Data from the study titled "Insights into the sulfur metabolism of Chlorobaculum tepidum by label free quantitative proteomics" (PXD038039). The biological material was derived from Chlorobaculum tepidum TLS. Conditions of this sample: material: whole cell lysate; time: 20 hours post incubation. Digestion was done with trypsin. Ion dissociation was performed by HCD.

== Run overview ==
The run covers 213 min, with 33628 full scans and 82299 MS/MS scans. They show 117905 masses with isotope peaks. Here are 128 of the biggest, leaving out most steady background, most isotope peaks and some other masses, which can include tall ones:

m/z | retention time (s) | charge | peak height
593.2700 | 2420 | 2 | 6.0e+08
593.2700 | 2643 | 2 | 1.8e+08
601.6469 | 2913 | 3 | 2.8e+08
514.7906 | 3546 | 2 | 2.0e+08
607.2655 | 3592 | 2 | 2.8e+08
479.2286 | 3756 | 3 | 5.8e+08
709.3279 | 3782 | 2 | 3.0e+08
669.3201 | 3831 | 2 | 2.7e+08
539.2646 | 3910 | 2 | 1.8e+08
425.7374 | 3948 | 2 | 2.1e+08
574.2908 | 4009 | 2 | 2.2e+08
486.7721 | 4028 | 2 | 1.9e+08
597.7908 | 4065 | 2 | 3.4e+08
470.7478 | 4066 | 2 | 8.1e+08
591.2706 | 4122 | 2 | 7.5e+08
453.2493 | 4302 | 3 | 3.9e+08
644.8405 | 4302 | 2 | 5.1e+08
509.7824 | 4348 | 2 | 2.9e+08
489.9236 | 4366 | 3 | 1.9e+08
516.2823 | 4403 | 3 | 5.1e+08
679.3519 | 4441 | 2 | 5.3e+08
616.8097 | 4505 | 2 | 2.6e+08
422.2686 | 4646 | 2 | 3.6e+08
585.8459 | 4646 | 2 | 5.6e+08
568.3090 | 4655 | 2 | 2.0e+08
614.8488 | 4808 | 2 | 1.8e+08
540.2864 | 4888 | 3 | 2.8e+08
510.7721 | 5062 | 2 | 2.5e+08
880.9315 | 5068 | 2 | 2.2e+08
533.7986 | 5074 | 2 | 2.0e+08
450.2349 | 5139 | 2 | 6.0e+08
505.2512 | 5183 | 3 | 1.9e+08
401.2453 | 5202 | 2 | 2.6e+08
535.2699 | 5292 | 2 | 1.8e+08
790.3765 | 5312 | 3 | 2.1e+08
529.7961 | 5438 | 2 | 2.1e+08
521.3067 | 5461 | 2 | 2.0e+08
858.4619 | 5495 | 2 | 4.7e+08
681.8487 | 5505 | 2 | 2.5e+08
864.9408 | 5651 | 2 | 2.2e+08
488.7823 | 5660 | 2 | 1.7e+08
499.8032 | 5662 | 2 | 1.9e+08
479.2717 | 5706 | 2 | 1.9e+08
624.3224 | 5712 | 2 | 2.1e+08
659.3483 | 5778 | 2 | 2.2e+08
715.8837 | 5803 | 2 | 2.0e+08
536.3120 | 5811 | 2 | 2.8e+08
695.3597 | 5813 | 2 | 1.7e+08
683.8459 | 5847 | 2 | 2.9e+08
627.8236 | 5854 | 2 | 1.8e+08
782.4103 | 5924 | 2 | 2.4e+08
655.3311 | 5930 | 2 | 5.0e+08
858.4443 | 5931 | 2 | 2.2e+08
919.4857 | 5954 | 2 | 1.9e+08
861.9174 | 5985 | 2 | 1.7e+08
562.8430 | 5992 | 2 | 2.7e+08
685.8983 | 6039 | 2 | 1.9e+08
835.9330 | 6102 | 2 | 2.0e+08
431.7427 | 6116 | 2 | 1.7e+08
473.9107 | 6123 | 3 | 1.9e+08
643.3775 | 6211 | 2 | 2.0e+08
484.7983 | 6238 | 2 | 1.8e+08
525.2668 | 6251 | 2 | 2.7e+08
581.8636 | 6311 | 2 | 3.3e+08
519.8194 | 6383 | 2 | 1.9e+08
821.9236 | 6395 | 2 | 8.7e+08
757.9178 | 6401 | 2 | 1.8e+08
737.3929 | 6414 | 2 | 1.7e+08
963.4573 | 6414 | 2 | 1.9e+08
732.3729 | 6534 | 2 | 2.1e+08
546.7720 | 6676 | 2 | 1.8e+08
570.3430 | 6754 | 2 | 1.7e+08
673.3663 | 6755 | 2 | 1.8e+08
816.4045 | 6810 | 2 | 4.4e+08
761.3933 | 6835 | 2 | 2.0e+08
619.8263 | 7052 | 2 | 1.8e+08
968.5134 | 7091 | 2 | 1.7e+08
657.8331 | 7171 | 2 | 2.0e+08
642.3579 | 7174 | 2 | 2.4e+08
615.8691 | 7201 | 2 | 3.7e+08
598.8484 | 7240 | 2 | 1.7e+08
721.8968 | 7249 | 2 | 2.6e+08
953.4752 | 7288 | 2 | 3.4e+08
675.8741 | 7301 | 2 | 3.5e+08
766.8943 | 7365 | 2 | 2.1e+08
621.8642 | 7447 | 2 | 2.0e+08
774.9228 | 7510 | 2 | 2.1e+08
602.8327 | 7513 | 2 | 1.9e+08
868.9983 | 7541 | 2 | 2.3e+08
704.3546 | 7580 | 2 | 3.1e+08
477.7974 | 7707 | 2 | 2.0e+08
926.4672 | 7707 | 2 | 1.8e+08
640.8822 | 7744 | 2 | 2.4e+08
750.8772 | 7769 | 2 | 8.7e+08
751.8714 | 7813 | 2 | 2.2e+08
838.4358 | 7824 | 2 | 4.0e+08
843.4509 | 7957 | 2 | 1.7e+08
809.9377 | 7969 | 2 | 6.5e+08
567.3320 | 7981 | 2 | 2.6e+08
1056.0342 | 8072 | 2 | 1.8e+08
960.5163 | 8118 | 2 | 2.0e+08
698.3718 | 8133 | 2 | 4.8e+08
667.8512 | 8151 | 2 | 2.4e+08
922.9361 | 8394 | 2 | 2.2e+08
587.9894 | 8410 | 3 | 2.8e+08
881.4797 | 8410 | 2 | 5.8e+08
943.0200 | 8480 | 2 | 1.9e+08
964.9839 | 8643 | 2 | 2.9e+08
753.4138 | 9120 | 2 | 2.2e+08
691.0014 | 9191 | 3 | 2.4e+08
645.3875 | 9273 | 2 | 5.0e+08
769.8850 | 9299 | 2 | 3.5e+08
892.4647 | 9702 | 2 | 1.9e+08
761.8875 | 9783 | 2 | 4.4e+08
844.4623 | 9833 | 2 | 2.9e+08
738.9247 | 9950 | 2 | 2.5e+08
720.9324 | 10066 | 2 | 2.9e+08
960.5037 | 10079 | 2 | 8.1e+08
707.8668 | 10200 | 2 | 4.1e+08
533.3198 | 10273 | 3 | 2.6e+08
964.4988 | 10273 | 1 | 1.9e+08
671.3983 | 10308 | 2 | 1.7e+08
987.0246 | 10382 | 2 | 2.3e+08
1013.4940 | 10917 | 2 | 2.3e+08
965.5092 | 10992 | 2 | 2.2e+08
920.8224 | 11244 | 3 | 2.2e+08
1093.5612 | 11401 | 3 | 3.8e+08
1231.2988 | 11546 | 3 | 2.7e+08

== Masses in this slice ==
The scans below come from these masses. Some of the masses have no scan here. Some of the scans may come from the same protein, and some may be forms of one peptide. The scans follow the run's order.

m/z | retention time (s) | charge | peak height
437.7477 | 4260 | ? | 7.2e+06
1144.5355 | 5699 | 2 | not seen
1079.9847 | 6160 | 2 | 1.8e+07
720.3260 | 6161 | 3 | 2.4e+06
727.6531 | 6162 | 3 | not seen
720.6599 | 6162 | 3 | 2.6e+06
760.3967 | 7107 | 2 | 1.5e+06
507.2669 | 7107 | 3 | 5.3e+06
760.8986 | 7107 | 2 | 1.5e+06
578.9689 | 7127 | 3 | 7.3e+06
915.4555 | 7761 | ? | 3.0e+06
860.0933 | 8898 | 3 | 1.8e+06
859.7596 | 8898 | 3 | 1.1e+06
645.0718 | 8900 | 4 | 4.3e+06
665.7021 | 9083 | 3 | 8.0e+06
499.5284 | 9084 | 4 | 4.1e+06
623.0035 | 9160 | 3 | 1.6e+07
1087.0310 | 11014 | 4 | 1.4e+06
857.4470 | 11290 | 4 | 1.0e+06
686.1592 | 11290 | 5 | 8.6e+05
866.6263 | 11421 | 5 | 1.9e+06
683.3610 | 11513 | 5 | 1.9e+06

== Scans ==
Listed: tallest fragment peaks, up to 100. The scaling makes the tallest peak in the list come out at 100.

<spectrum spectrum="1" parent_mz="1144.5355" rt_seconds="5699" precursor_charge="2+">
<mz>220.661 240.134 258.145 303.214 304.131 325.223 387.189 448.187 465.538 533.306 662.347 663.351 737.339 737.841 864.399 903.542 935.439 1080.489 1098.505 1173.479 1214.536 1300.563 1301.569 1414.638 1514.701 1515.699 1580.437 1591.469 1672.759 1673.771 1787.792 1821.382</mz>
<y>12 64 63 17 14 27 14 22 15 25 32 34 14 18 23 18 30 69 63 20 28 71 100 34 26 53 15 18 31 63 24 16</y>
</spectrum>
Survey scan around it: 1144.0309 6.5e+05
Candidates, best first:
1. LGSIEDGTTLSDYASDETERK as its M+1 isotope (confidence 0.99)
Peak labels: 303.214 (y2) | 533.306 (y4) | 662.347 (y5) | 864.399 (y7) | 935.439 (y8) | 1098.505 (y9) | 1300.563 (y11) | 1514.701 (y13) | 1672.759 (y15) | 1787.792 (y16) | 258.145 (b3) | 1080.489 (y9-H2O) | 240.134 (b3-H2O) | 387.189 (int. GSIE) | 663.351 (y5 iso1) | 1301.569 (y11 iso1) | 1515.699 (y13 iso1) | 1673.771 (y15 iso1)

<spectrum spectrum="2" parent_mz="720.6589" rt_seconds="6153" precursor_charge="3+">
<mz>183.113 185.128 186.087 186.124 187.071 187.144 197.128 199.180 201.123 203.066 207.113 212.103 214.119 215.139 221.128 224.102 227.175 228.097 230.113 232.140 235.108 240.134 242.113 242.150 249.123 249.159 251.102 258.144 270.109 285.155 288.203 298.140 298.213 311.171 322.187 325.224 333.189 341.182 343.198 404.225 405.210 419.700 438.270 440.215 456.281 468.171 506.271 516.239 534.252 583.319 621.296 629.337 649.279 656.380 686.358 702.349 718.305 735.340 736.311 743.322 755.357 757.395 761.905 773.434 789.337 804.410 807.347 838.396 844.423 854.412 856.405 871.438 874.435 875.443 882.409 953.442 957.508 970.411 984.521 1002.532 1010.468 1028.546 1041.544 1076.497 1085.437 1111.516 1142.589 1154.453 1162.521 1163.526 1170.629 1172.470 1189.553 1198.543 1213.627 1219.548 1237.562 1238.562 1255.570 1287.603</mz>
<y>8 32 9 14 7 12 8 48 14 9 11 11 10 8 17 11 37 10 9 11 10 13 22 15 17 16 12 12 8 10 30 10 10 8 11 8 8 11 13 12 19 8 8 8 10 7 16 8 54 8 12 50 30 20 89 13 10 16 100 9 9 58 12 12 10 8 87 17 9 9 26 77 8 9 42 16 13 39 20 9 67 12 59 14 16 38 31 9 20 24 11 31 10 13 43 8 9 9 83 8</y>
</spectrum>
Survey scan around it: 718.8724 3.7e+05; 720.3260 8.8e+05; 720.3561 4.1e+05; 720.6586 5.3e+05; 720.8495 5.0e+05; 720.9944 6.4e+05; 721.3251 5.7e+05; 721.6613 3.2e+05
Candidates, best first:
1. LGSIEDGTTLSDYASDETER as its M+1 isotope (confidence 0.90)
Peak labels: 405.210 (y3) | 534.252 (y4) | 649.279 (y5) | 736.311 (y6) | 807.347 (y7) | 970.411 (y8) | 1085.437 (y9) | 1172.470 (y10) | 258.144 (b3) | 1189.553 (b12) | 516.239 (y4-H2O) | 718.305 (y6-H2O) | 789.337 (y7-H2O) | 1154.453 (y10-H2O) | 240.134 (b3-H2O) | 755.357 (b8-H2O) | 856.405 (b9-H2O)

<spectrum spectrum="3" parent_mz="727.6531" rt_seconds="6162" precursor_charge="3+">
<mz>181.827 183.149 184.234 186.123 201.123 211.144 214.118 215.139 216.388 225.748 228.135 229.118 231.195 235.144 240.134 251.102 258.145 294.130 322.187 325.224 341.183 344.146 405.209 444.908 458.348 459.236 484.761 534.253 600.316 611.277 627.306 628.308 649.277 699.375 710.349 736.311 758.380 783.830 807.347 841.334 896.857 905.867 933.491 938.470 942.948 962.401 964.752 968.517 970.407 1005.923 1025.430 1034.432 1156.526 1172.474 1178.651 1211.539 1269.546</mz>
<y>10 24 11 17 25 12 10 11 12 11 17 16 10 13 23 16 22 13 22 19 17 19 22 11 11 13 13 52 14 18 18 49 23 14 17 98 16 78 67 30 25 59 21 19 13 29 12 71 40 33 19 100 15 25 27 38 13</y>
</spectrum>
Candidates, best first:
1. LGSIEDGTTLSDYASDETER and a sodium ion in place of a proton (+21.982 Da), position not fixed by the fragments (confidence 0.90)
Peak labels: 405.209 (y3) | 534.253 (y4) | 649.277 (y5) | 736.311 (y6) | 807.347 (y7) | 970.407 (y8) | 783.830 (y14²⁺) | 905.867 (y16²⁺) | 962.401 (y17²⁺) | 1005.923 (y18²⁺) | 1034.432 (y19²⁺) | 258.145 (b3) | 1211.539 (b12) | 896.857 (y16-H2O²⁺) | 1025.430 (y19-H2O²⁺) | 240.134 (b3-H2O) | 201.123 (int. SI) | 215.139 (int. TL)

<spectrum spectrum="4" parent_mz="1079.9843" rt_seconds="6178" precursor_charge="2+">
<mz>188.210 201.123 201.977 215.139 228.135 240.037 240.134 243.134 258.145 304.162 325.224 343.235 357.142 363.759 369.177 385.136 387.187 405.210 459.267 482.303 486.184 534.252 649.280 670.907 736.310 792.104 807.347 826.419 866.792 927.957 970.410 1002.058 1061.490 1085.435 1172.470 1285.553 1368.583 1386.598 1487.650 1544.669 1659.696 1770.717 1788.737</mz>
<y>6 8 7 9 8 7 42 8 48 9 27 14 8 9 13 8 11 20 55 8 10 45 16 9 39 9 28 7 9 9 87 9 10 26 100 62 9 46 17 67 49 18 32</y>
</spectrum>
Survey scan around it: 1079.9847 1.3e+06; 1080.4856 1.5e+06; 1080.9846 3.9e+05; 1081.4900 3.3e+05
Compared with scan 3, this peptide measures about 21.98 Da lighter. Recurring here: that scan's b3, y3, y4, y5, y6, y7 and y8.
Candidates, best first:
1. LGSIEDGTTLSDYASDETER (confidence 0.99)
Peak labels: 304.162 (y2) | 405.210 (y3) | 534.252 (y4) | 649.280 (y5) | 736.310 (y6) | 807.347 (y7) | 970.410 (y8) | 1085.435 (y9) | 1172.470 (y10) | 1285.553 (y11) | 1386.598 (y12) | 1487.650 (y13) | 1544.669 (y14) | 1659.696 (y15) | 1788.737 (y16) | 258.145 (b3) | 1368.583 (y12-H2O) | 1770.717 (y16-H2O) | 240.134 (b3-H2O) | 201.123 (int. SI) | 215.139 (int. TL) | 243.134 (int. IE) | 387.187 (int. GSIE)

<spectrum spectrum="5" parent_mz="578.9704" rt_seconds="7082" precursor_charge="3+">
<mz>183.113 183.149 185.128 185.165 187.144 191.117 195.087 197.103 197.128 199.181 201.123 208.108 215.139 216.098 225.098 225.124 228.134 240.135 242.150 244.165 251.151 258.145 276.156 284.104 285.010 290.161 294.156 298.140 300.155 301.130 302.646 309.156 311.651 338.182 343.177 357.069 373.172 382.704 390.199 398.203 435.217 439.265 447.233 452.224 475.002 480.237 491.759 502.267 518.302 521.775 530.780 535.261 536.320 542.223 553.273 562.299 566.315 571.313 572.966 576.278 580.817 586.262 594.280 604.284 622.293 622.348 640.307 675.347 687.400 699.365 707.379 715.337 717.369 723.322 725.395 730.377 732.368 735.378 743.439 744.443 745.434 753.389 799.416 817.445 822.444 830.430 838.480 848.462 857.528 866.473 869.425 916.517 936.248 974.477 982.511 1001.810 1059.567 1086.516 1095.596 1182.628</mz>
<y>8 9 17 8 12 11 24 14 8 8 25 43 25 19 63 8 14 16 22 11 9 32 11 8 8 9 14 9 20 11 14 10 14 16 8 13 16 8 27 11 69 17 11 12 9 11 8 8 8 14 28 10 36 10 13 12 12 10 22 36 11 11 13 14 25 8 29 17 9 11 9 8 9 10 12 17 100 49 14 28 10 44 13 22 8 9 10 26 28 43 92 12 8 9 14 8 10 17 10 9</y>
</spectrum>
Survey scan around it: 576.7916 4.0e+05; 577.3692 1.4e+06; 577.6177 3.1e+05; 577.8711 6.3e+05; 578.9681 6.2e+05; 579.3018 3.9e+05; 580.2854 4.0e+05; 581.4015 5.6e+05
Candidates, best first:
1. HSLNTSLIHGVWNEK (confidence 0.99)
Peak labels: 276.156 (y2) | 390.199 (y3) | 576.278 (y4) | 675.347 (y5) | 732.368 (y6) | 869.425 (y7) | 435.217 (y7²⁺) | 982.511 (y8) | 491.759 (y8²⁺) | 1095.596 (y9) | 1182.628 (y10) | 699.365 (y12²⁺) | 799.416 (y14²⁺) | 225.098 (b2) | 338.182 (b3) | 452.224 (b4) | 553.273 (b5) | 640.307 (b6) | 753.389 (b7) | 866.473 (b8) | 502.267 (b9²⁺) | 530.780 (b10²⁺) | 730.377 (b13²⁺) | 258.145 (y2-H2O) | 373.172 (y3-NH3) | 715.337 (y6-NH3) | 535.261 (b5-H2O) | 622.293 (b6-H2O) | 311.651 (b6-H2O²⁺) | 735.378 (b7-H2O) | 848.462 (b8-H2O) | 521.775 (b10-H2O²⁺) | 571.313 (b11-H2O²⁺) | 197.103 (a2) | 725.395 (a7) | 838.480 (a8) | 572.966 (parent-H2O³⁺) | 183.113 (int. SL-H2O) | 195.087 (int. HG) | 201.123 (int. SL) | 216.098 (int. NT) | 228.134 (int. LN) | 251.151 (int. IH) | 294.156 (int. HGV) | 301.130 (int. WN) | 343.177 (int. GVW) | 480.237 (int. HGVW)

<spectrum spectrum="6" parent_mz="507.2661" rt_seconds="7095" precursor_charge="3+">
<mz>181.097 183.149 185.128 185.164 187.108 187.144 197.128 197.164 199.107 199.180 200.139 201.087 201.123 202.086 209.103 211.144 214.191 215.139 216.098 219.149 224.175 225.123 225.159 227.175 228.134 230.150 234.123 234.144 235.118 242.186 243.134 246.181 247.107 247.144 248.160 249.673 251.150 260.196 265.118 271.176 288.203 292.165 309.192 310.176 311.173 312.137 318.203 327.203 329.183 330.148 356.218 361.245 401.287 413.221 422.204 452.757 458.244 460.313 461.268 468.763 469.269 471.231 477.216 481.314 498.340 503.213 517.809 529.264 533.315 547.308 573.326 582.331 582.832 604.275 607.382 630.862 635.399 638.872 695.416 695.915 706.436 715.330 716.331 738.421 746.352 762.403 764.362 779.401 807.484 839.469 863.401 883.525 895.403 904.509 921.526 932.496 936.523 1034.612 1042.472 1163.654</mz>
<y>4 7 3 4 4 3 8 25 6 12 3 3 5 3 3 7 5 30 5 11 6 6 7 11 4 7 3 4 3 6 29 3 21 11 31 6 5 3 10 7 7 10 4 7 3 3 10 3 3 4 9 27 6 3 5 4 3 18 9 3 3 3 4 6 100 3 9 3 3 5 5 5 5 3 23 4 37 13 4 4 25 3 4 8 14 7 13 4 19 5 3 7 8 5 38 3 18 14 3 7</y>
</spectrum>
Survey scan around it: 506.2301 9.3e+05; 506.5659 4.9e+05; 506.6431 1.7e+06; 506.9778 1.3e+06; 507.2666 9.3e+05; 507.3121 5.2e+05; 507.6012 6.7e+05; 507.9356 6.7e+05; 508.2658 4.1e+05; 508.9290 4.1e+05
Candidates, best first:
1. EYYKPTMFVLTK (confidence 0.99)
Peak labels: 248.160 (y2) | 361.245 (y3) | 460.313 (y4) | 607.382 (y5) | 738.421 (y6) | 839.469 (y7) | 936.523 (y8) | 468.763 (y8²⁺) | 230.150 (y2-H2O) | 764.362 (b6-H2O) | 895.403 (b7-H2O) | 1042.472 (b8-H2O) | 265.118 (a2) | 469.269 (y8²⁺ iso1)
Likely interfering peptide: KILEINTAHPIIR, 3+, precursor 506.64. Ions: 242.186 (b2) | 288.203 (y2) | 401.287 (y3) | 498.340 (y4) | 635.399 (y5) | 706.436 (y6) | 807.484 (y7) | 883.525 (b8) | 921.526 (y8) | 1034.612 (y9) | 1163.654 (y10)

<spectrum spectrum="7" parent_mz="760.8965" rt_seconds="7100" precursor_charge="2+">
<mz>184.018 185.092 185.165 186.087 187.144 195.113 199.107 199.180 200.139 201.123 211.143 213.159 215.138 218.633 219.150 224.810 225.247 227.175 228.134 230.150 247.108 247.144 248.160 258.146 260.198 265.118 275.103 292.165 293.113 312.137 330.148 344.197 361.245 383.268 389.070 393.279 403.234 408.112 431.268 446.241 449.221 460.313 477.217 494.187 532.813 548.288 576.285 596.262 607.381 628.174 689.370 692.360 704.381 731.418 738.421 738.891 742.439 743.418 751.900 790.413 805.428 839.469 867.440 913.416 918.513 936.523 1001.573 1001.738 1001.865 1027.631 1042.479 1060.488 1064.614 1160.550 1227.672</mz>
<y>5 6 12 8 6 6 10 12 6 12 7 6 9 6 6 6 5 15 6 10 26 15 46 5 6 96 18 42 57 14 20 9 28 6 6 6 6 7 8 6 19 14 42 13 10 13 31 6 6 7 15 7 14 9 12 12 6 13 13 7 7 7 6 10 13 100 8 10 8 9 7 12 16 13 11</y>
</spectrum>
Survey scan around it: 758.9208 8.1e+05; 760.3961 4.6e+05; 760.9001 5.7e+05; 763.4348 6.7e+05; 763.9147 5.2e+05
Candidates, best first:
1. EYYKPTMFVLTK as its M+1 isotope (confidence 0.99)
Peak labels: 248.160 (y2) | 361.245 (y3) | 460.313 (y4) | 607.381 (y5) | 738.421 (y6) | 839.469 (y7) | 936.523 (y8) | 1064.614 (y9) | 532.813 (y9²⁺) | 1227.672 (y10) | 293.113 (b2) | 913.416 (b7) | 1060.488 (b8) | 230.150 (y2-H2O) | 918.513 (y8-H2O) | 275.103 (b2-H2O) | 1042.479 (b8-H2O) | 265.118 (a2) | 185.165 (int. VL-CO) | 187.144 (int. LT-CO) | 199.107 (int. PT) | 213.159 (int. VL) | 215.138 (int. LT) | 219.150 (int. FV-CO) | 247.144 (int. FV) | 292.165 (int. YK) | 312.137 (int. PTM-H2O) | 330.148 (int. PTM) | 477.217 (int. PTMF) | 576.285 (int. PTMFV) | 689.370 (int. PTMFVL)

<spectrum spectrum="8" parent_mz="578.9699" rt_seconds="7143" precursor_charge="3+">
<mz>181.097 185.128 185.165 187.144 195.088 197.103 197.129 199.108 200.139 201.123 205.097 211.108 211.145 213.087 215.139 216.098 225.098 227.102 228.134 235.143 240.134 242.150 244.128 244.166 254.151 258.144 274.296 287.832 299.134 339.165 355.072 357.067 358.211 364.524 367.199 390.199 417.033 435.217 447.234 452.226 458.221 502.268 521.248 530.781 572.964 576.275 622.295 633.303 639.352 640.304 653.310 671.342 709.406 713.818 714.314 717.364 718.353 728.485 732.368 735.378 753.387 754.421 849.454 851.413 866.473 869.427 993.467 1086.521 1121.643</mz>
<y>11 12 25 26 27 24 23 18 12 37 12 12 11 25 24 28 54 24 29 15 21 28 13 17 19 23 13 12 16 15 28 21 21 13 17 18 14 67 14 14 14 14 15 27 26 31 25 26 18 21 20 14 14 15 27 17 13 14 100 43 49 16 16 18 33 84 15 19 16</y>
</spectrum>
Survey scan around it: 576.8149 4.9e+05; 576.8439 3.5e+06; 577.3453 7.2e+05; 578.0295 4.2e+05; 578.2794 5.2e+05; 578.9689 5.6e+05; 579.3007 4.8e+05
The same precursor as scan 5. The peaks in common include scan 5's b8, b9²⁺, b10²⁺, y3, y4, y6, y7 and y7²⁺.
Candidates, best first:
1. HSLNTSLIHGVWNEK (confidence 0.99)
Peak labels: 390.199 (y3) | 576.275 (y4) | 732.368 (y6) | 869.427 (y7) | 435.217 (y7²⁺) | 225.098 (b2) | 452.226 (b4) | 640.304 (b6) | 753.387 (b7) | 866.473 (b8) | 502.268 (b9²⁺) | 530.781 (b10²⁺) | 258.144 (y2-H2O) | 851.413 (y7-H2O) | 622.295 (b6-H2O) | 735.378 (b7-H2O) | 849.454 (b8-NH3) | 197.103 (a2) | 572.964 (parent-H2O³⁺) | 195.088 (int. HG) | 200.139 (int. LN-CO) | 201.123 (int. SL) | 216.098 (int. NT) | 228.134 (int. LN)

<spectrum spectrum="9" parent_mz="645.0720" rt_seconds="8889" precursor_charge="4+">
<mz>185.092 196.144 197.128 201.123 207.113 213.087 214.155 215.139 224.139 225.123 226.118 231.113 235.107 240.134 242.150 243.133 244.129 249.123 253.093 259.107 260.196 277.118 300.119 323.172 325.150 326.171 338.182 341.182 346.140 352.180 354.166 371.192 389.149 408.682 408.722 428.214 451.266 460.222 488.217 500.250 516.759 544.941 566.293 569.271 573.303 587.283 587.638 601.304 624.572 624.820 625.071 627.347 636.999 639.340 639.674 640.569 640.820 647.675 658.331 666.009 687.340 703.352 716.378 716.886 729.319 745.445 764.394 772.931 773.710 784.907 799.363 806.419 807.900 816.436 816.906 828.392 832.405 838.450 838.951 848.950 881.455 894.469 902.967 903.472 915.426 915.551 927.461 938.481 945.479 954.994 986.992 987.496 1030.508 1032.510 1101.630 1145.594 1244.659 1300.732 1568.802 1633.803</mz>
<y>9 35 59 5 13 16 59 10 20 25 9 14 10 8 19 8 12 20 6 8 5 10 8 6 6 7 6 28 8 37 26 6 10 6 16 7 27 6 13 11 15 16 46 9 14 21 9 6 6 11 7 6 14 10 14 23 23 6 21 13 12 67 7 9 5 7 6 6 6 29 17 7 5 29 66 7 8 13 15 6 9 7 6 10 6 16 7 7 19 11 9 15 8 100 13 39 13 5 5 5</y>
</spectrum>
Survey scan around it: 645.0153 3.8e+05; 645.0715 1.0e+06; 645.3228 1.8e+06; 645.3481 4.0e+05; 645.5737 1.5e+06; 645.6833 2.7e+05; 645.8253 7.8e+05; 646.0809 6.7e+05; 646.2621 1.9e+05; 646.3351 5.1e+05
Candidates, best first:
1. QIEFSPDKPGSM[+15.9949]VISEIHDLYR (confidence 0.99)
Peak labels: 338.182 (y2) | 451.266 (y3) | 566.293 (y4) | 703.352 (y5) | 352.180 (y5²⁺) | 816.436 (y6) | 408.722 (y6²⁺) | 1032.510 (y8) | 516.759 (y8²⁺) | 1145.594 (y9) | 573.303 (y9²⁺) | 1244.659 (y10) | 544.941 (y14³⁺) | 587.638 (y15³⁺) | 986.992 (y17²⁺) | 658.331 (y17³⁺) | 1030.508 (y18²⁺) | 687.340 (y18³⁺) | 242.150 (b2) | 371.192 (b3) | 816.906 (b15²⁺) | 1568.802 (y14-CH4SO) | 954.994 (y17-CH4SO²⁺) | 224.139 (b2-H2O) | 225.123 (b2-NH3) | 354.166 (b3-NH3) | 500.250 (b4-H2O) | 587.283 (b5-H2O) | 799.363 (b7-H2O) | 927.461 (b8-H2O) | 807.900 (b15-H2O²⁺) | 214.155 (a2) | 640.569 (parent-H2O⁴⁺) | 640.820 (parent-NH3⁴⁺) | 185.092 (int. SP) | 201.123 (int. IS) | 207.113 (int. FS-CO) | 213.087 (int. PD) | 215.139 (int. IE-CO) | 235.107 (int. FS) | 243.133 (int. IE) | 244.129 (int. DK) | 249.123 (int. EF-CO) | 253.093 (int. HD) | 259.107 (int. EF-H2O) | 277.118 (int. EF) | 300.119 (int. SPD) | 341.182 (int. PDK) | 389.149 (int. PGSM[+15.9949]) | 428.214 (int. SPDK) | 488.217 (int. PGSM[+15.9949]V) | 601.304 (int. PGSM[+15.9949]VI) | 987.496 (y17²⁺ iso1)

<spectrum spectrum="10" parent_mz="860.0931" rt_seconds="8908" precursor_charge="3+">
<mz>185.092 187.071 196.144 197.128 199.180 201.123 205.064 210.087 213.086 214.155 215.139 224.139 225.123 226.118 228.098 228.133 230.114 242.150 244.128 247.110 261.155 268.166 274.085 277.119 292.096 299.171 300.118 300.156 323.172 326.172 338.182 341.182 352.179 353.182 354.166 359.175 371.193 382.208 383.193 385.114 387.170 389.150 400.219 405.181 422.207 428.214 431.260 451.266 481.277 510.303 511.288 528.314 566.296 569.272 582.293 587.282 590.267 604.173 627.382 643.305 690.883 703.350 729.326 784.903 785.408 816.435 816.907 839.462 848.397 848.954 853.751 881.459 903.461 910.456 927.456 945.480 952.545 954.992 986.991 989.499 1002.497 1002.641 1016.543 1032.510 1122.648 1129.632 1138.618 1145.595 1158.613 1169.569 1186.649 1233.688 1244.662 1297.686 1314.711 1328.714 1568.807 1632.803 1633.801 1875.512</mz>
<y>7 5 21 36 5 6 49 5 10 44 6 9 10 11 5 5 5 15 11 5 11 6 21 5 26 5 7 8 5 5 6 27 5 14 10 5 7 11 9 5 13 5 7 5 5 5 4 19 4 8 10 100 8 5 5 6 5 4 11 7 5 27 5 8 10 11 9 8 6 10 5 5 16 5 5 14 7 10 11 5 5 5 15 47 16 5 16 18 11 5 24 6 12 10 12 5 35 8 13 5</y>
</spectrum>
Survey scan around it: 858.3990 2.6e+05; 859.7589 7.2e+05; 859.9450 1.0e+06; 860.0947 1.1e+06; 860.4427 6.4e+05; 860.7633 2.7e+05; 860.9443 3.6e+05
Candidates, best first:
1. QIEFSPDKPGSM[+15.9949]VISEIHDLYR as its M+1 isotope (confidence 0.90)
2. QIEFSPDKP[+15.9949]GSMVISEIHDLYR as its M+1 isotope (confidence 0.05)
Peak labels (first sequence): 338.182 (y2) | 451.266 (y3) | 566.296 (y4) | 703.350 (y5) | 352.179 (y5²⁺) | 816.435 (y6) | 1032.510 (y8) | 1145.595 (y9) | 1244.662 (y10) | 986.991 (y17²⁺) | 242.150 (b2) | 371.193 (b3) | 1632.803 (b15) | 816.907 (b15²⁺) | 1568.807 (y14-CH4SO) | 954.992 (y17-CH4SO²⁺) | 224.139 (b2-H2O) | 225.123 (b2-NH3) | 353.182 (b3-H2O) | 354.166 (b3-NH3) | 587.282 (b5-H2O) | 927.456 (b8-H2O) | 214.155 (a2) | 853.751 (parent-H2O³⁺) | 274.085 (int. GSM[+15.9949]-H2O) | 292.096 (int. GSM[+15.9949]) | 300.118 (int. SPD) | 341.182 (int. PDK) | 389.150 (int. PGSM[+15.9949]) | 428.214 (int. SPDK) | 1633.801 (b15 iso1)

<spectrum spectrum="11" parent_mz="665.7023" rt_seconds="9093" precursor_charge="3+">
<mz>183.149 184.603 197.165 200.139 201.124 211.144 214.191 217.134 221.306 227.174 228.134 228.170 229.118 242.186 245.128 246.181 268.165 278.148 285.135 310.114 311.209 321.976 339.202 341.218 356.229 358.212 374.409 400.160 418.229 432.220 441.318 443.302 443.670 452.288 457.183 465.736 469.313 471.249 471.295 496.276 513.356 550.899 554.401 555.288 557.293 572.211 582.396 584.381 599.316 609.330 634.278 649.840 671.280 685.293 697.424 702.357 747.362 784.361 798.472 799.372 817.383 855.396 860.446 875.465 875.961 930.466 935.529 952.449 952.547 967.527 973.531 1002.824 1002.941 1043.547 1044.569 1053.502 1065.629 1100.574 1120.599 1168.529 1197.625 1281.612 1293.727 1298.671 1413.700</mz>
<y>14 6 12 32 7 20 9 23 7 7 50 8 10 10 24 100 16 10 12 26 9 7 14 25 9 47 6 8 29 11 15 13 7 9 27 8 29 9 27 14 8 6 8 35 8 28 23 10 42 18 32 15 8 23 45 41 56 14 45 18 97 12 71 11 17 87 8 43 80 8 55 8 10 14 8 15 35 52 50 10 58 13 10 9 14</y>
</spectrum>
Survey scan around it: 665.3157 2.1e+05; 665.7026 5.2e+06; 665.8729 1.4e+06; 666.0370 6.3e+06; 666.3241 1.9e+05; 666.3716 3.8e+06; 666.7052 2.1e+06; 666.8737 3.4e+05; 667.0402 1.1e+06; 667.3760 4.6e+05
Candidates, best first:
1. KINIIDTPGLLDFHGDVK (confidence 0.99)
Peak labels: 246.181 (y2) | 418.229 (y4) | 555.288 (y5) | 278.148 (y5²⁺) | 702.357 (y6) | 817.383 (y7) | 930.466 (y8) | 465.736 (y8²⁺) | 1043.547 (y9) | 1100.574 (y10) | 1197.625 (y11) | 599.316 (y11²⁺) | 1298.671 (y12) | 649.840 (y12²⁺) | 1413.700 (y13) | 242.186 (b2) | 356.229 (b3) | 469.313 (b4) | 582.396 (b5) | 697.424 (b6) | 798.472 (b7) | 952.547 (b9) | 1065.629 (b10) | 875.465 (b16²⁺) | 228.170 (y2-H2O) | 799.372 (y7-H2O) | 339.202 (b3-NH3) | 452.288 (b4-NH3) | 214.191 (a2) | 441.318 (a4) | 554.401 (a5) | 200.139 (int. IN-CO) | 201.124 (int. ID-CO) | 227.174 (int. II) | 228.134 (int. IN) | 229.118 (int. ID) | 268.165 (int. PGL) | 285.135 (int. FH) | 310.114 (int. HGD) | 341.218 (int. INI) | 400.160 (int. DFH) | 457.183 (int. DFHG) | 496.276 (int. PGLLD) | 875.961 (b16²⁺ iso1)

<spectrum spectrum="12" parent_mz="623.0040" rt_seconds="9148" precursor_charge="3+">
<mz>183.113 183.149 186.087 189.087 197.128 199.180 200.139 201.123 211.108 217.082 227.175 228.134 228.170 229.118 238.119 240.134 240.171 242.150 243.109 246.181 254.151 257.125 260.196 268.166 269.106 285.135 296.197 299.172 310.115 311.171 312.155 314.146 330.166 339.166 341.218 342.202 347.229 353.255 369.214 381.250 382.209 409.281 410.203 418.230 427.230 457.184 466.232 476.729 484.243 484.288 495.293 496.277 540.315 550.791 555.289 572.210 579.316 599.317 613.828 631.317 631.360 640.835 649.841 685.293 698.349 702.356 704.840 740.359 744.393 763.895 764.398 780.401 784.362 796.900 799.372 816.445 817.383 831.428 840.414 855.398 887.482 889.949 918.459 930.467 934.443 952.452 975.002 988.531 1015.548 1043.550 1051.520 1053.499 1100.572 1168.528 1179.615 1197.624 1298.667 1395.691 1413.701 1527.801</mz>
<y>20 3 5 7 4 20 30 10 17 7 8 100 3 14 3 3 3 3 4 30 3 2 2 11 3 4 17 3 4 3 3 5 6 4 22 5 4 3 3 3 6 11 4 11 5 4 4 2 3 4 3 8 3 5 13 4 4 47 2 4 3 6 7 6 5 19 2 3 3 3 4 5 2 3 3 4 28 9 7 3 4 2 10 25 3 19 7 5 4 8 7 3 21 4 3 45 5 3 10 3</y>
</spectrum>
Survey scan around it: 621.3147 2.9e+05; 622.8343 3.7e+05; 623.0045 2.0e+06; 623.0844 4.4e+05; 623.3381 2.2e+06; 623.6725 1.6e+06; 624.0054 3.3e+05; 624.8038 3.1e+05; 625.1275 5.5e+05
Compared with scan 11, this peptide measures about 128.09 Da lighter. The peaks in common include scan 11's y8, y9, y10, y11, y11²⁺, y12, y12²⁺ and y13. Moved by the same mass: scan 11's b3 to 228.134 (b2 here), b4 to 341.218 (b3 here).
Candidates, best first:
1. INIIDTPGLLDFHGDVK (confidence 0.99)
Peak labels: 246.181 (y2) | 418.230 (y4) | 555.289 (y5) | 702.356 (y6) | 817.383 (y7) | 930.467 (y8) | 1043.550 (y9) | 1100.572 (y10) | 550.791 (y10²⁺) | 1197.624 (y11) | 599.317 (y11²⁺) | 1298.667 (y12) | 649.841 (y12²⁺) | 1413.701 (y13) | 763.895 (y14²⁺) | 228.134 (b2) | 341.218 (b3) | 228.170 (y2-H2O) | 799.372 (y7-H2O) | 1179.615 (y11-H2O) | 640.835 (y12-H2O²⁺) | 1395.691 (y13-H2O) | 698.349 (y13-H2O²⁺) | 211.108 (b2-NH3) | 200.139 (a2) | 189.087 (int. DT-CO) | 199.180 (int. II-CO) | 201.123 (int. ID-CO) | 217.082 (int. DT) | 227.175 (int. II) | 229.118 (int. ID) | 268.166 (int. PGL) | 285.135 (int. FH) | 310.115 (int. HGD) | 312.155 (int. IDT-H2O) | 330.166 (int. IDT) | 342.202 (int. IID) | 369.214 (int. TPGL) | 381.250 (int. PGLL) | 457.184 (int. DFHG) | 496.277 (int. PGLLD) | 764.398 (y14²⁺ iso1)

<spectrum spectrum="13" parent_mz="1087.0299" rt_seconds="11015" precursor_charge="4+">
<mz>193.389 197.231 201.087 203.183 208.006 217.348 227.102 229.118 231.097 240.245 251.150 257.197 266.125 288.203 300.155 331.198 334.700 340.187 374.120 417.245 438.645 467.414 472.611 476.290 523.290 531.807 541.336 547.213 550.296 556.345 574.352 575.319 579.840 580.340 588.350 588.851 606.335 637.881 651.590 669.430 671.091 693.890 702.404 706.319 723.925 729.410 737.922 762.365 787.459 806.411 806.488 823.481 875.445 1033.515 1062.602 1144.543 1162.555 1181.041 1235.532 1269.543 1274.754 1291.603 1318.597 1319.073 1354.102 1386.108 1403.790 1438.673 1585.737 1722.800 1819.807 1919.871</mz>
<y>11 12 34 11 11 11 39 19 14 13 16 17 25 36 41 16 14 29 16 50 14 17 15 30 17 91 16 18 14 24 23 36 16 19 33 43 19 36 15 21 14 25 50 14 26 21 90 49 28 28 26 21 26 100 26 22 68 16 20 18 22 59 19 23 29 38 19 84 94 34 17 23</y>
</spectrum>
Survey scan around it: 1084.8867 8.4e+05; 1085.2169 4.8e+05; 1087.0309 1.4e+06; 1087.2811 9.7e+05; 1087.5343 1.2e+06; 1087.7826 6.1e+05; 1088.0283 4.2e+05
Candidates, best first:
1. KKAEVLHQQLVEAVAETDEELM[+15.9949]NHFFEEGTLTEDELR as its M+1 isotope (confidence 0.98)
Peak labels: 288.203 (y2) | 417.245 (y3) | 762.365 (y6) | 875.445 (y7) | 1033.515 (y9) | 1162.555 (y10) | 1291.603 (y11) | 1438.673 (y12) | 1585.737 (y13) | 1722.800 (y14) | 1235.532 (y20²⁺) | 1386.108 (y23²⁺) | 257.197 (b2) | 556.345 (b5) | 669.430 (b6) | 806.488 (b7) | 1062.602 (b9) | 531.807 (b9²⁺) | 588.350 (b10²⁺) | 1274.754 (b11) | 637.881 (b11²⁺) | 1403.790 (b12) | 702.404 (b12²⁺) | 737.922 (b13²⁺) | 787.459 (b14²⁺) | 1144.543 (y10-H2O) | 1819.807 (y15-NH3) | 1919.871 (y16-CH4SO) | 1354.102 (y23-CH4SO²⁺) | 523.290 (b9-NH3²⁺) | 579.840 (b10-NH3²⁺) | 693.890 (b12-NH3²⁺) | 729.410 (b13-NH3²⁺) | 201.087 (int. AE) | 229.118 (int. EV) | 231.097 (int. ET) | 251.150 (int. LH) | 266.125 (int. HQ) | 300.155 (int. AEV) | 374.120 (int. DEE) | 580.340 (b10-NH3²⁺ iso1) | 588.851 (b10²⁺ iso1)

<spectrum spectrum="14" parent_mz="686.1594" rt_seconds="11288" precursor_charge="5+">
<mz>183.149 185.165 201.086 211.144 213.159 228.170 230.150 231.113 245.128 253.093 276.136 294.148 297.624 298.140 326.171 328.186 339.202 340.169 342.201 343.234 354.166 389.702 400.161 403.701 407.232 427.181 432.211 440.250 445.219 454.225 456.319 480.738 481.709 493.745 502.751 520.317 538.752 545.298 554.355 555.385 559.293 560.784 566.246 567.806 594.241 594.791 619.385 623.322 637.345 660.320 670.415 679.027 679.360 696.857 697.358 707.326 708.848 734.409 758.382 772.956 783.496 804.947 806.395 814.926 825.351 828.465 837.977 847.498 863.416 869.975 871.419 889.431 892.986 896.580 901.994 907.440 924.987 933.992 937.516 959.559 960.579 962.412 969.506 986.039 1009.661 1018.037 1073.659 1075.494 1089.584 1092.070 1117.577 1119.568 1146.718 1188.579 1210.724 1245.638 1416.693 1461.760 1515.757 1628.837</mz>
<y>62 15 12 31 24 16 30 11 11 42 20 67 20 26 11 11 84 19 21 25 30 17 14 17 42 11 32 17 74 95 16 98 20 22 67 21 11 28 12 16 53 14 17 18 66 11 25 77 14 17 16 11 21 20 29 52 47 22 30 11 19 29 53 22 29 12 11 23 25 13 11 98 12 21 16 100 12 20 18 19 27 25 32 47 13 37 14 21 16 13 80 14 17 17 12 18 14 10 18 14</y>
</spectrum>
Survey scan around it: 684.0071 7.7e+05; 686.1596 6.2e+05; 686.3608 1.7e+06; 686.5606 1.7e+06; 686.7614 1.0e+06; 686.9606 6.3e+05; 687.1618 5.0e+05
Candidates, best first:
1. DHFGHLVTPIQFPAEEGFGHHILIDVLLM[+15.9949]K (confidence 0.99)
Peak labels: 294.148 (y2) | 407.232 (y3) | 520.317 (y4) | 619.385 (y5) | 734.409 (y6) | 847.498 (y7) | 960.579 (y8) | 1073.659 (y9) | 1210.724 (y10) | 804.947 (y14²⁺) | 933.992 (y16²⁺) | 969.506 (y17²⁺) | 1018.037 (y18²⁺) | 679.027 (y18³⁺) | 253.093 (b2) | 400.161 (b3) | 594.241 (b5) | 297.624 (b5²⁺) | 707.326 (b6) | 354.166 (b6²⁺) | 806.395 (b7) | 403.701 (b7²⁺) | 907.440 (b8) | 454.225 (b8²⁺) | 502.751 (b9²⁺) | 1117.577 (b10) | 559.293 (b10²⁺) | 1245.638 (b11) | 623.322 (b11²⁺) | 696.857 (b12²⁺) | 230.150 (y2-CH4SO) | 276.136 (y2-H2O) | 343.234 (y3-CH4SO) | 456.319 (y4-CH4SO) | 555.385 (y5-CH4SO) | 670.415 (y6-CH4SO) | 783.496 (y7-CH4SO) | 896.580 (y8-CH4SO) | 1009.661 (y9-CH4SO) | 1146.718 (y10-CH4SO) | 772.956 (y14-CH4SO²⁺) | 901.994 (y16-CH4SO²⁺) | 924.987 (y16-H2O²⁺) | 937.516 (y17-CH4SO²⁺) | 986.039 (y18-CH4SO²⁺) | 889.431 (b8-H2O) | 445.219 (b8-H2O²⁺) | 493.745 (b9-H2O²⁺) | 566.246 (a5) | 1089.584 (a10) | 183.149 (int. PI-CO) | 185.165 (int. LV-CO) | 201.086 (int. AE) | 211.144 (int. PI) | 213.159 (int. LV) | 245.128 (int. FP) | 298.140 (int. PAE) | 328.186 (int. IDV) | 339.202 (int. PIQ) | 342.201 (int. LID) | 427.181 (int. PAEE) | 440.250 (int. TPIQ) | 679.360 (y18³⁺ iso1) | 697.358 (b12²⁺ iso1)

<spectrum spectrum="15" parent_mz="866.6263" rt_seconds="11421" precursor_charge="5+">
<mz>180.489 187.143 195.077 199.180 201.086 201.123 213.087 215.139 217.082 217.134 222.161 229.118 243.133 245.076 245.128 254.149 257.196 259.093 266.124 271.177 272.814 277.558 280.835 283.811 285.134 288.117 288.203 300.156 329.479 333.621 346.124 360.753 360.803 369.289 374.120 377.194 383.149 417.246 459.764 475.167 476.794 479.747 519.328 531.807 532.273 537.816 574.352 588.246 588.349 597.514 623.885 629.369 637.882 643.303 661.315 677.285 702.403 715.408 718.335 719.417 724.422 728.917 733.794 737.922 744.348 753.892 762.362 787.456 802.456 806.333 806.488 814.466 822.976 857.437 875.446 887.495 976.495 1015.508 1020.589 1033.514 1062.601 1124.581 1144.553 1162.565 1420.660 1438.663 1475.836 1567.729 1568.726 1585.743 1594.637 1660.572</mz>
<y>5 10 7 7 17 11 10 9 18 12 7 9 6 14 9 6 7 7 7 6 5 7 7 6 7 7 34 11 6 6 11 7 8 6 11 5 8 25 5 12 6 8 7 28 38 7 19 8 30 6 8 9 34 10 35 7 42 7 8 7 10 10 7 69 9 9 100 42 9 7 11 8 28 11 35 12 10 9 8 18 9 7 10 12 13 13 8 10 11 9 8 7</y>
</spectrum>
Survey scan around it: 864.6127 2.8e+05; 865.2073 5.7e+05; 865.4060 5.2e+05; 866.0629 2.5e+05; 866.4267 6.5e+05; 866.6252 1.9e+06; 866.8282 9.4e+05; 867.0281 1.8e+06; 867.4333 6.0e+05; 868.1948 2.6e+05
Candidates, best first:
1. KKAEVLHQQLVEAVAETDEELMNHFFEEGTLTEDELR as its M+1 isotope (confidence 0.95)
Peak labels: 288.203 (y2) | 417.246 (y3) | 532.273 (y4) | 661.315 (y5) | 762.362 (y6) | 875.446 (y7) | 976.495 (y8) | 1033.514 (y9) | 1162.565 (y10) | 1438.663 (y12) | 1585.743 (y13) | 257.196 (b2) | 806.488 (b7) | 1062.601 (b9) | 531.807 (b9²⁺) | 588.349 (b10²⁺) | 637.882 (b11²⁺) | 702.403 (b12²⁺) | 737.922 (b13²⁺) | 787.456 (b14²⁺) | 822.976 (b15²⁺) | 887.495 (b16²⁺) | 1124.581 (b20²⁺) | 271.177 (y2-NH3) | 643.303 (y5-H2O) | 744.348 (y6-H2O) | 857.437 (y7-H2O) | 479.747 (y8-H2O²⁺) | 1015.508 (y9-H2O) | 1144.553 (y10-H2O) | 1420.660 (y12-H2O) | 1567.729 (y13-H2O) | 629.369 (b11-NH3²⁺) | 728.917 (b13-H2O²⁺) | 814.466 (b15-NH3²⁺) | 187.143 (int. TL-CO) | 201.086 (int. AE) | 201.123 (int. EV-CO) | 215.139 (int. TL) | 217.082 (int. TD) | 229.118 (int. EV) | 243.133 (int. EL) | 245.076 (int. DE) | 259.093 (int. EE) | 266.124 (int. HQ) | 285.134 (int. HF) | 288.117 (int. EGT) | 300.156 (int. AEV) | 346.124 (int. ETD) | 374.120 (int. DEE) | 383.149 (int. MNH) | 475.167 (int. ETDE) | 1568.726 (y13-H2O iso1)

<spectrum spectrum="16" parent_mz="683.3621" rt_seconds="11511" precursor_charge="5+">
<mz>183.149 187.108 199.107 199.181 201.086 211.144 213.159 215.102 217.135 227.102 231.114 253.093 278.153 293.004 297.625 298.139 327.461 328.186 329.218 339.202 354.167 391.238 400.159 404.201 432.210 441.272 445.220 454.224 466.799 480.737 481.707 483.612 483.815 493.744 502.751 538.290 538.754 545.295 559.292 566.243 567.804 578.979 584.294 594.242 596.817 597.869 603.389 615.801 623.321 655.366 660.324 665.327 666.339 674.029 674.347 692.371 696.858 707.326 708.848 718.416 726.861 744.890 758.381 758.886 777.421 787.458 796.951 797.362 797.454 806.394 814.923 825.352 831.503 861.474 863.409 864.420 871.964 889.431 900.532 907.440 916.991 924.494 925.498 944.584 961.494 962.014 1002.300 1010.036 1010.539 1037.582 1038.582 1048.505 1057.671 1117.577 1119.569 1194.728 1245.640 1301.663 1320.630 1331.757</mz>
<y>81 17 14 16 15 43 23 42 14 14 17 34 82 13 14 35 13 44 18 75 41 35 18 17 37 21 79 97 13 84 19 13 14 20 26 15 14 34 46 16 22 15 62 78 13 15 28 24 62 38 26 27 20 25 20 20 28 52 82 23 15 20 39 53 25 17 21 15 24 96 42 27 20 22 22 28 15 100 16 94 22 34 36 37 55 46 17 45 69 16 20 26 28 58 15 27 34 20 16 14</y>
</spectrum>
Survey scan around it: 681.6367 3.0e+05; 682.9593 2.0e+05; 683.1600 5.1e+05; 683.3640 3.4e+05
Candidates, best first:
1. DHFGHLVTPIQFPAEEGFGHHILIDVLLMK as its M+2 isotope (confidence 0.99)
Peak labels: 278.153 (y2) | 391.238 (y3) | 603.389 (y5) | 718.416 (y6) | 831.503 (y7) | 944.584 (y8) | 1057.671 (y9) | 1194.728 (y10) | 597.869 (y10²⁺) | 796.951 (y14²⁺) | 861.474 (y15²⁺) | 1010.036 (y18²⁺) | 253.093 (b2) | 400.159 (b3) | 594.242 (b5) | 297.625 (b5²⁺) | 707.326 (b6) | 354.167 (b6²⁺) | 806.394 (b7) | 907.440 (b8) | 454.224 (b8²⁺) | 502.751 (b9²⁺) | 1117.577 (b10) | 559.292 (b10²⁺) | 1245.640 (b11) | 623.321 (b11²⁺) | 696.858 (b12²⁺) | 916.991 (y16-H2O²⁺) | 889.431 (b8-H2O) | 445.220 (b8-H2O²⁺) | 493.744 (b9-H2O²⁺) | 566.243 (a5) | 183.149 (int. PI-CO) | 187.108 (int. DV-CO) | 199.107 (int. TP) | 201.086 (int. AE) | 211.144 (int. PI) | 213.159 (int. LV) | 215.102 (int. DV) | 298.139 (int. PAE) | 328.186 (int. IDV) | 339.202 (int. PIQ) | 441.272 (int. LIDV) | 797.454 (y14²⁺ iso1) | 1010.539 (y18²⁺ iso1)

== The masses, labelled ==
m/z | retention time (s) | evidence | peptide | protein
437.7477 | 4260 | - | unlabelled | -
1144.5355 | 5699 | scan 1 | LGSIEDGTTLSDYASDETERK as its M+1 isotope | fusA-2
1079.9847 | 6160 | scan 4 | LGSIEDGTTLSDYASDETER | fusA-2
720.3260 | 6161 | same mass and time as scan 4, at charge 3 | LGSIEDGTTLSDYASDETER | fusA-2
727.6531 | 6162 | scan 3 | LGSIEDGTTLSDYASDETER, carrying a sodium ion in place of a proton (+21.982 Da) at an undetermined site | fusA-2
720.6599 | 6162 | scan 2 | LGSIEDGTTLSDYASDETER as its M+1 isotope | fusA-2
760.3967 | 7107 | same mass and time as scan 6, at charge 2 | EYYKPTMFVLTK | fusA-2
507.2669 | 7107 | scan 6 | EYYKPTMFVLTK | fusA-2
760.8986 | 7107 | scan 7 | EYYKPTMFVLTK as its M+1 isotope | fusA-2
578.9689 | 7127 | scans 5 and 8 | HSLNTSLIHGVWNEK | fusA-2
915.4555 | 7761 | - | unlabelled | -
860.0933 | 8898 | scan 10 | QIEFSPDKPGSM[+15.9949]VISEIHDLYR as its M+1 isotope (site uncertain) | fusA-2
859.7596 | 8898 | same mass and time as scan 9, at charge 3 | QIEFSPDKPGSM[+15.9949]VISEIHDLYR | fusA-2
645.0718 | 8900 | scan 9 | QIEFSPDKPGSM[+15.9949]VISEIHDLYR | fusA-2
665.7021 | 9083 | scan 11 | KINIIDTPGLLDFHGDVK | fusA-2
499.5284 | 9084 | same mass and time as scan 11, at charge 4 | KINIIDTPGLLDFHGDVK | fusA-2
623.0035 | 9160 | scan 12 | INIIDTPGLLDFHGDVK | fusA-2
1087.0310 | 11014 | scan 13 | KKAEVLHQQLVEAVAETDEELM[+15.9949]NHFFEEGTLTEDELR as its M+1 isotope | fusA-2
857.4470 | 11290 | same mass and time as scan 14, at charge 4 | DHFGHLVTPIQFPAEEGFGHHILIDVLLM[+15.9949]K | fusA-2
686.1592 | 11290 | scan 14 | DHFGHLVTPIQFPAEEGFGHHILIDVLLM[+15.9949]K | fusA-2
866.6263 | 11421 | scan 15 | KKAEVLHQQLVEAVAETDEELMNHFFEEGTLTEDELR as its M+1 isotope | fusA-2
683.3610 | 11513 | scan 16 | DHFGHLVTPIQFPAEEGFGHHILIDVLLMK as its M+2 isotope | fusA-2

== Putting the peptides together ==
- Scans 1, 2, 3, 4, 5, 6, 7, 8, 9, 10, 11, 12, 13, 14, 15 and 16: 9 peptides of Elongation factor G (fusA-2, Q8KG26). These scans cover residues 39-92, 124-135 and 152-240 of its 692 residues.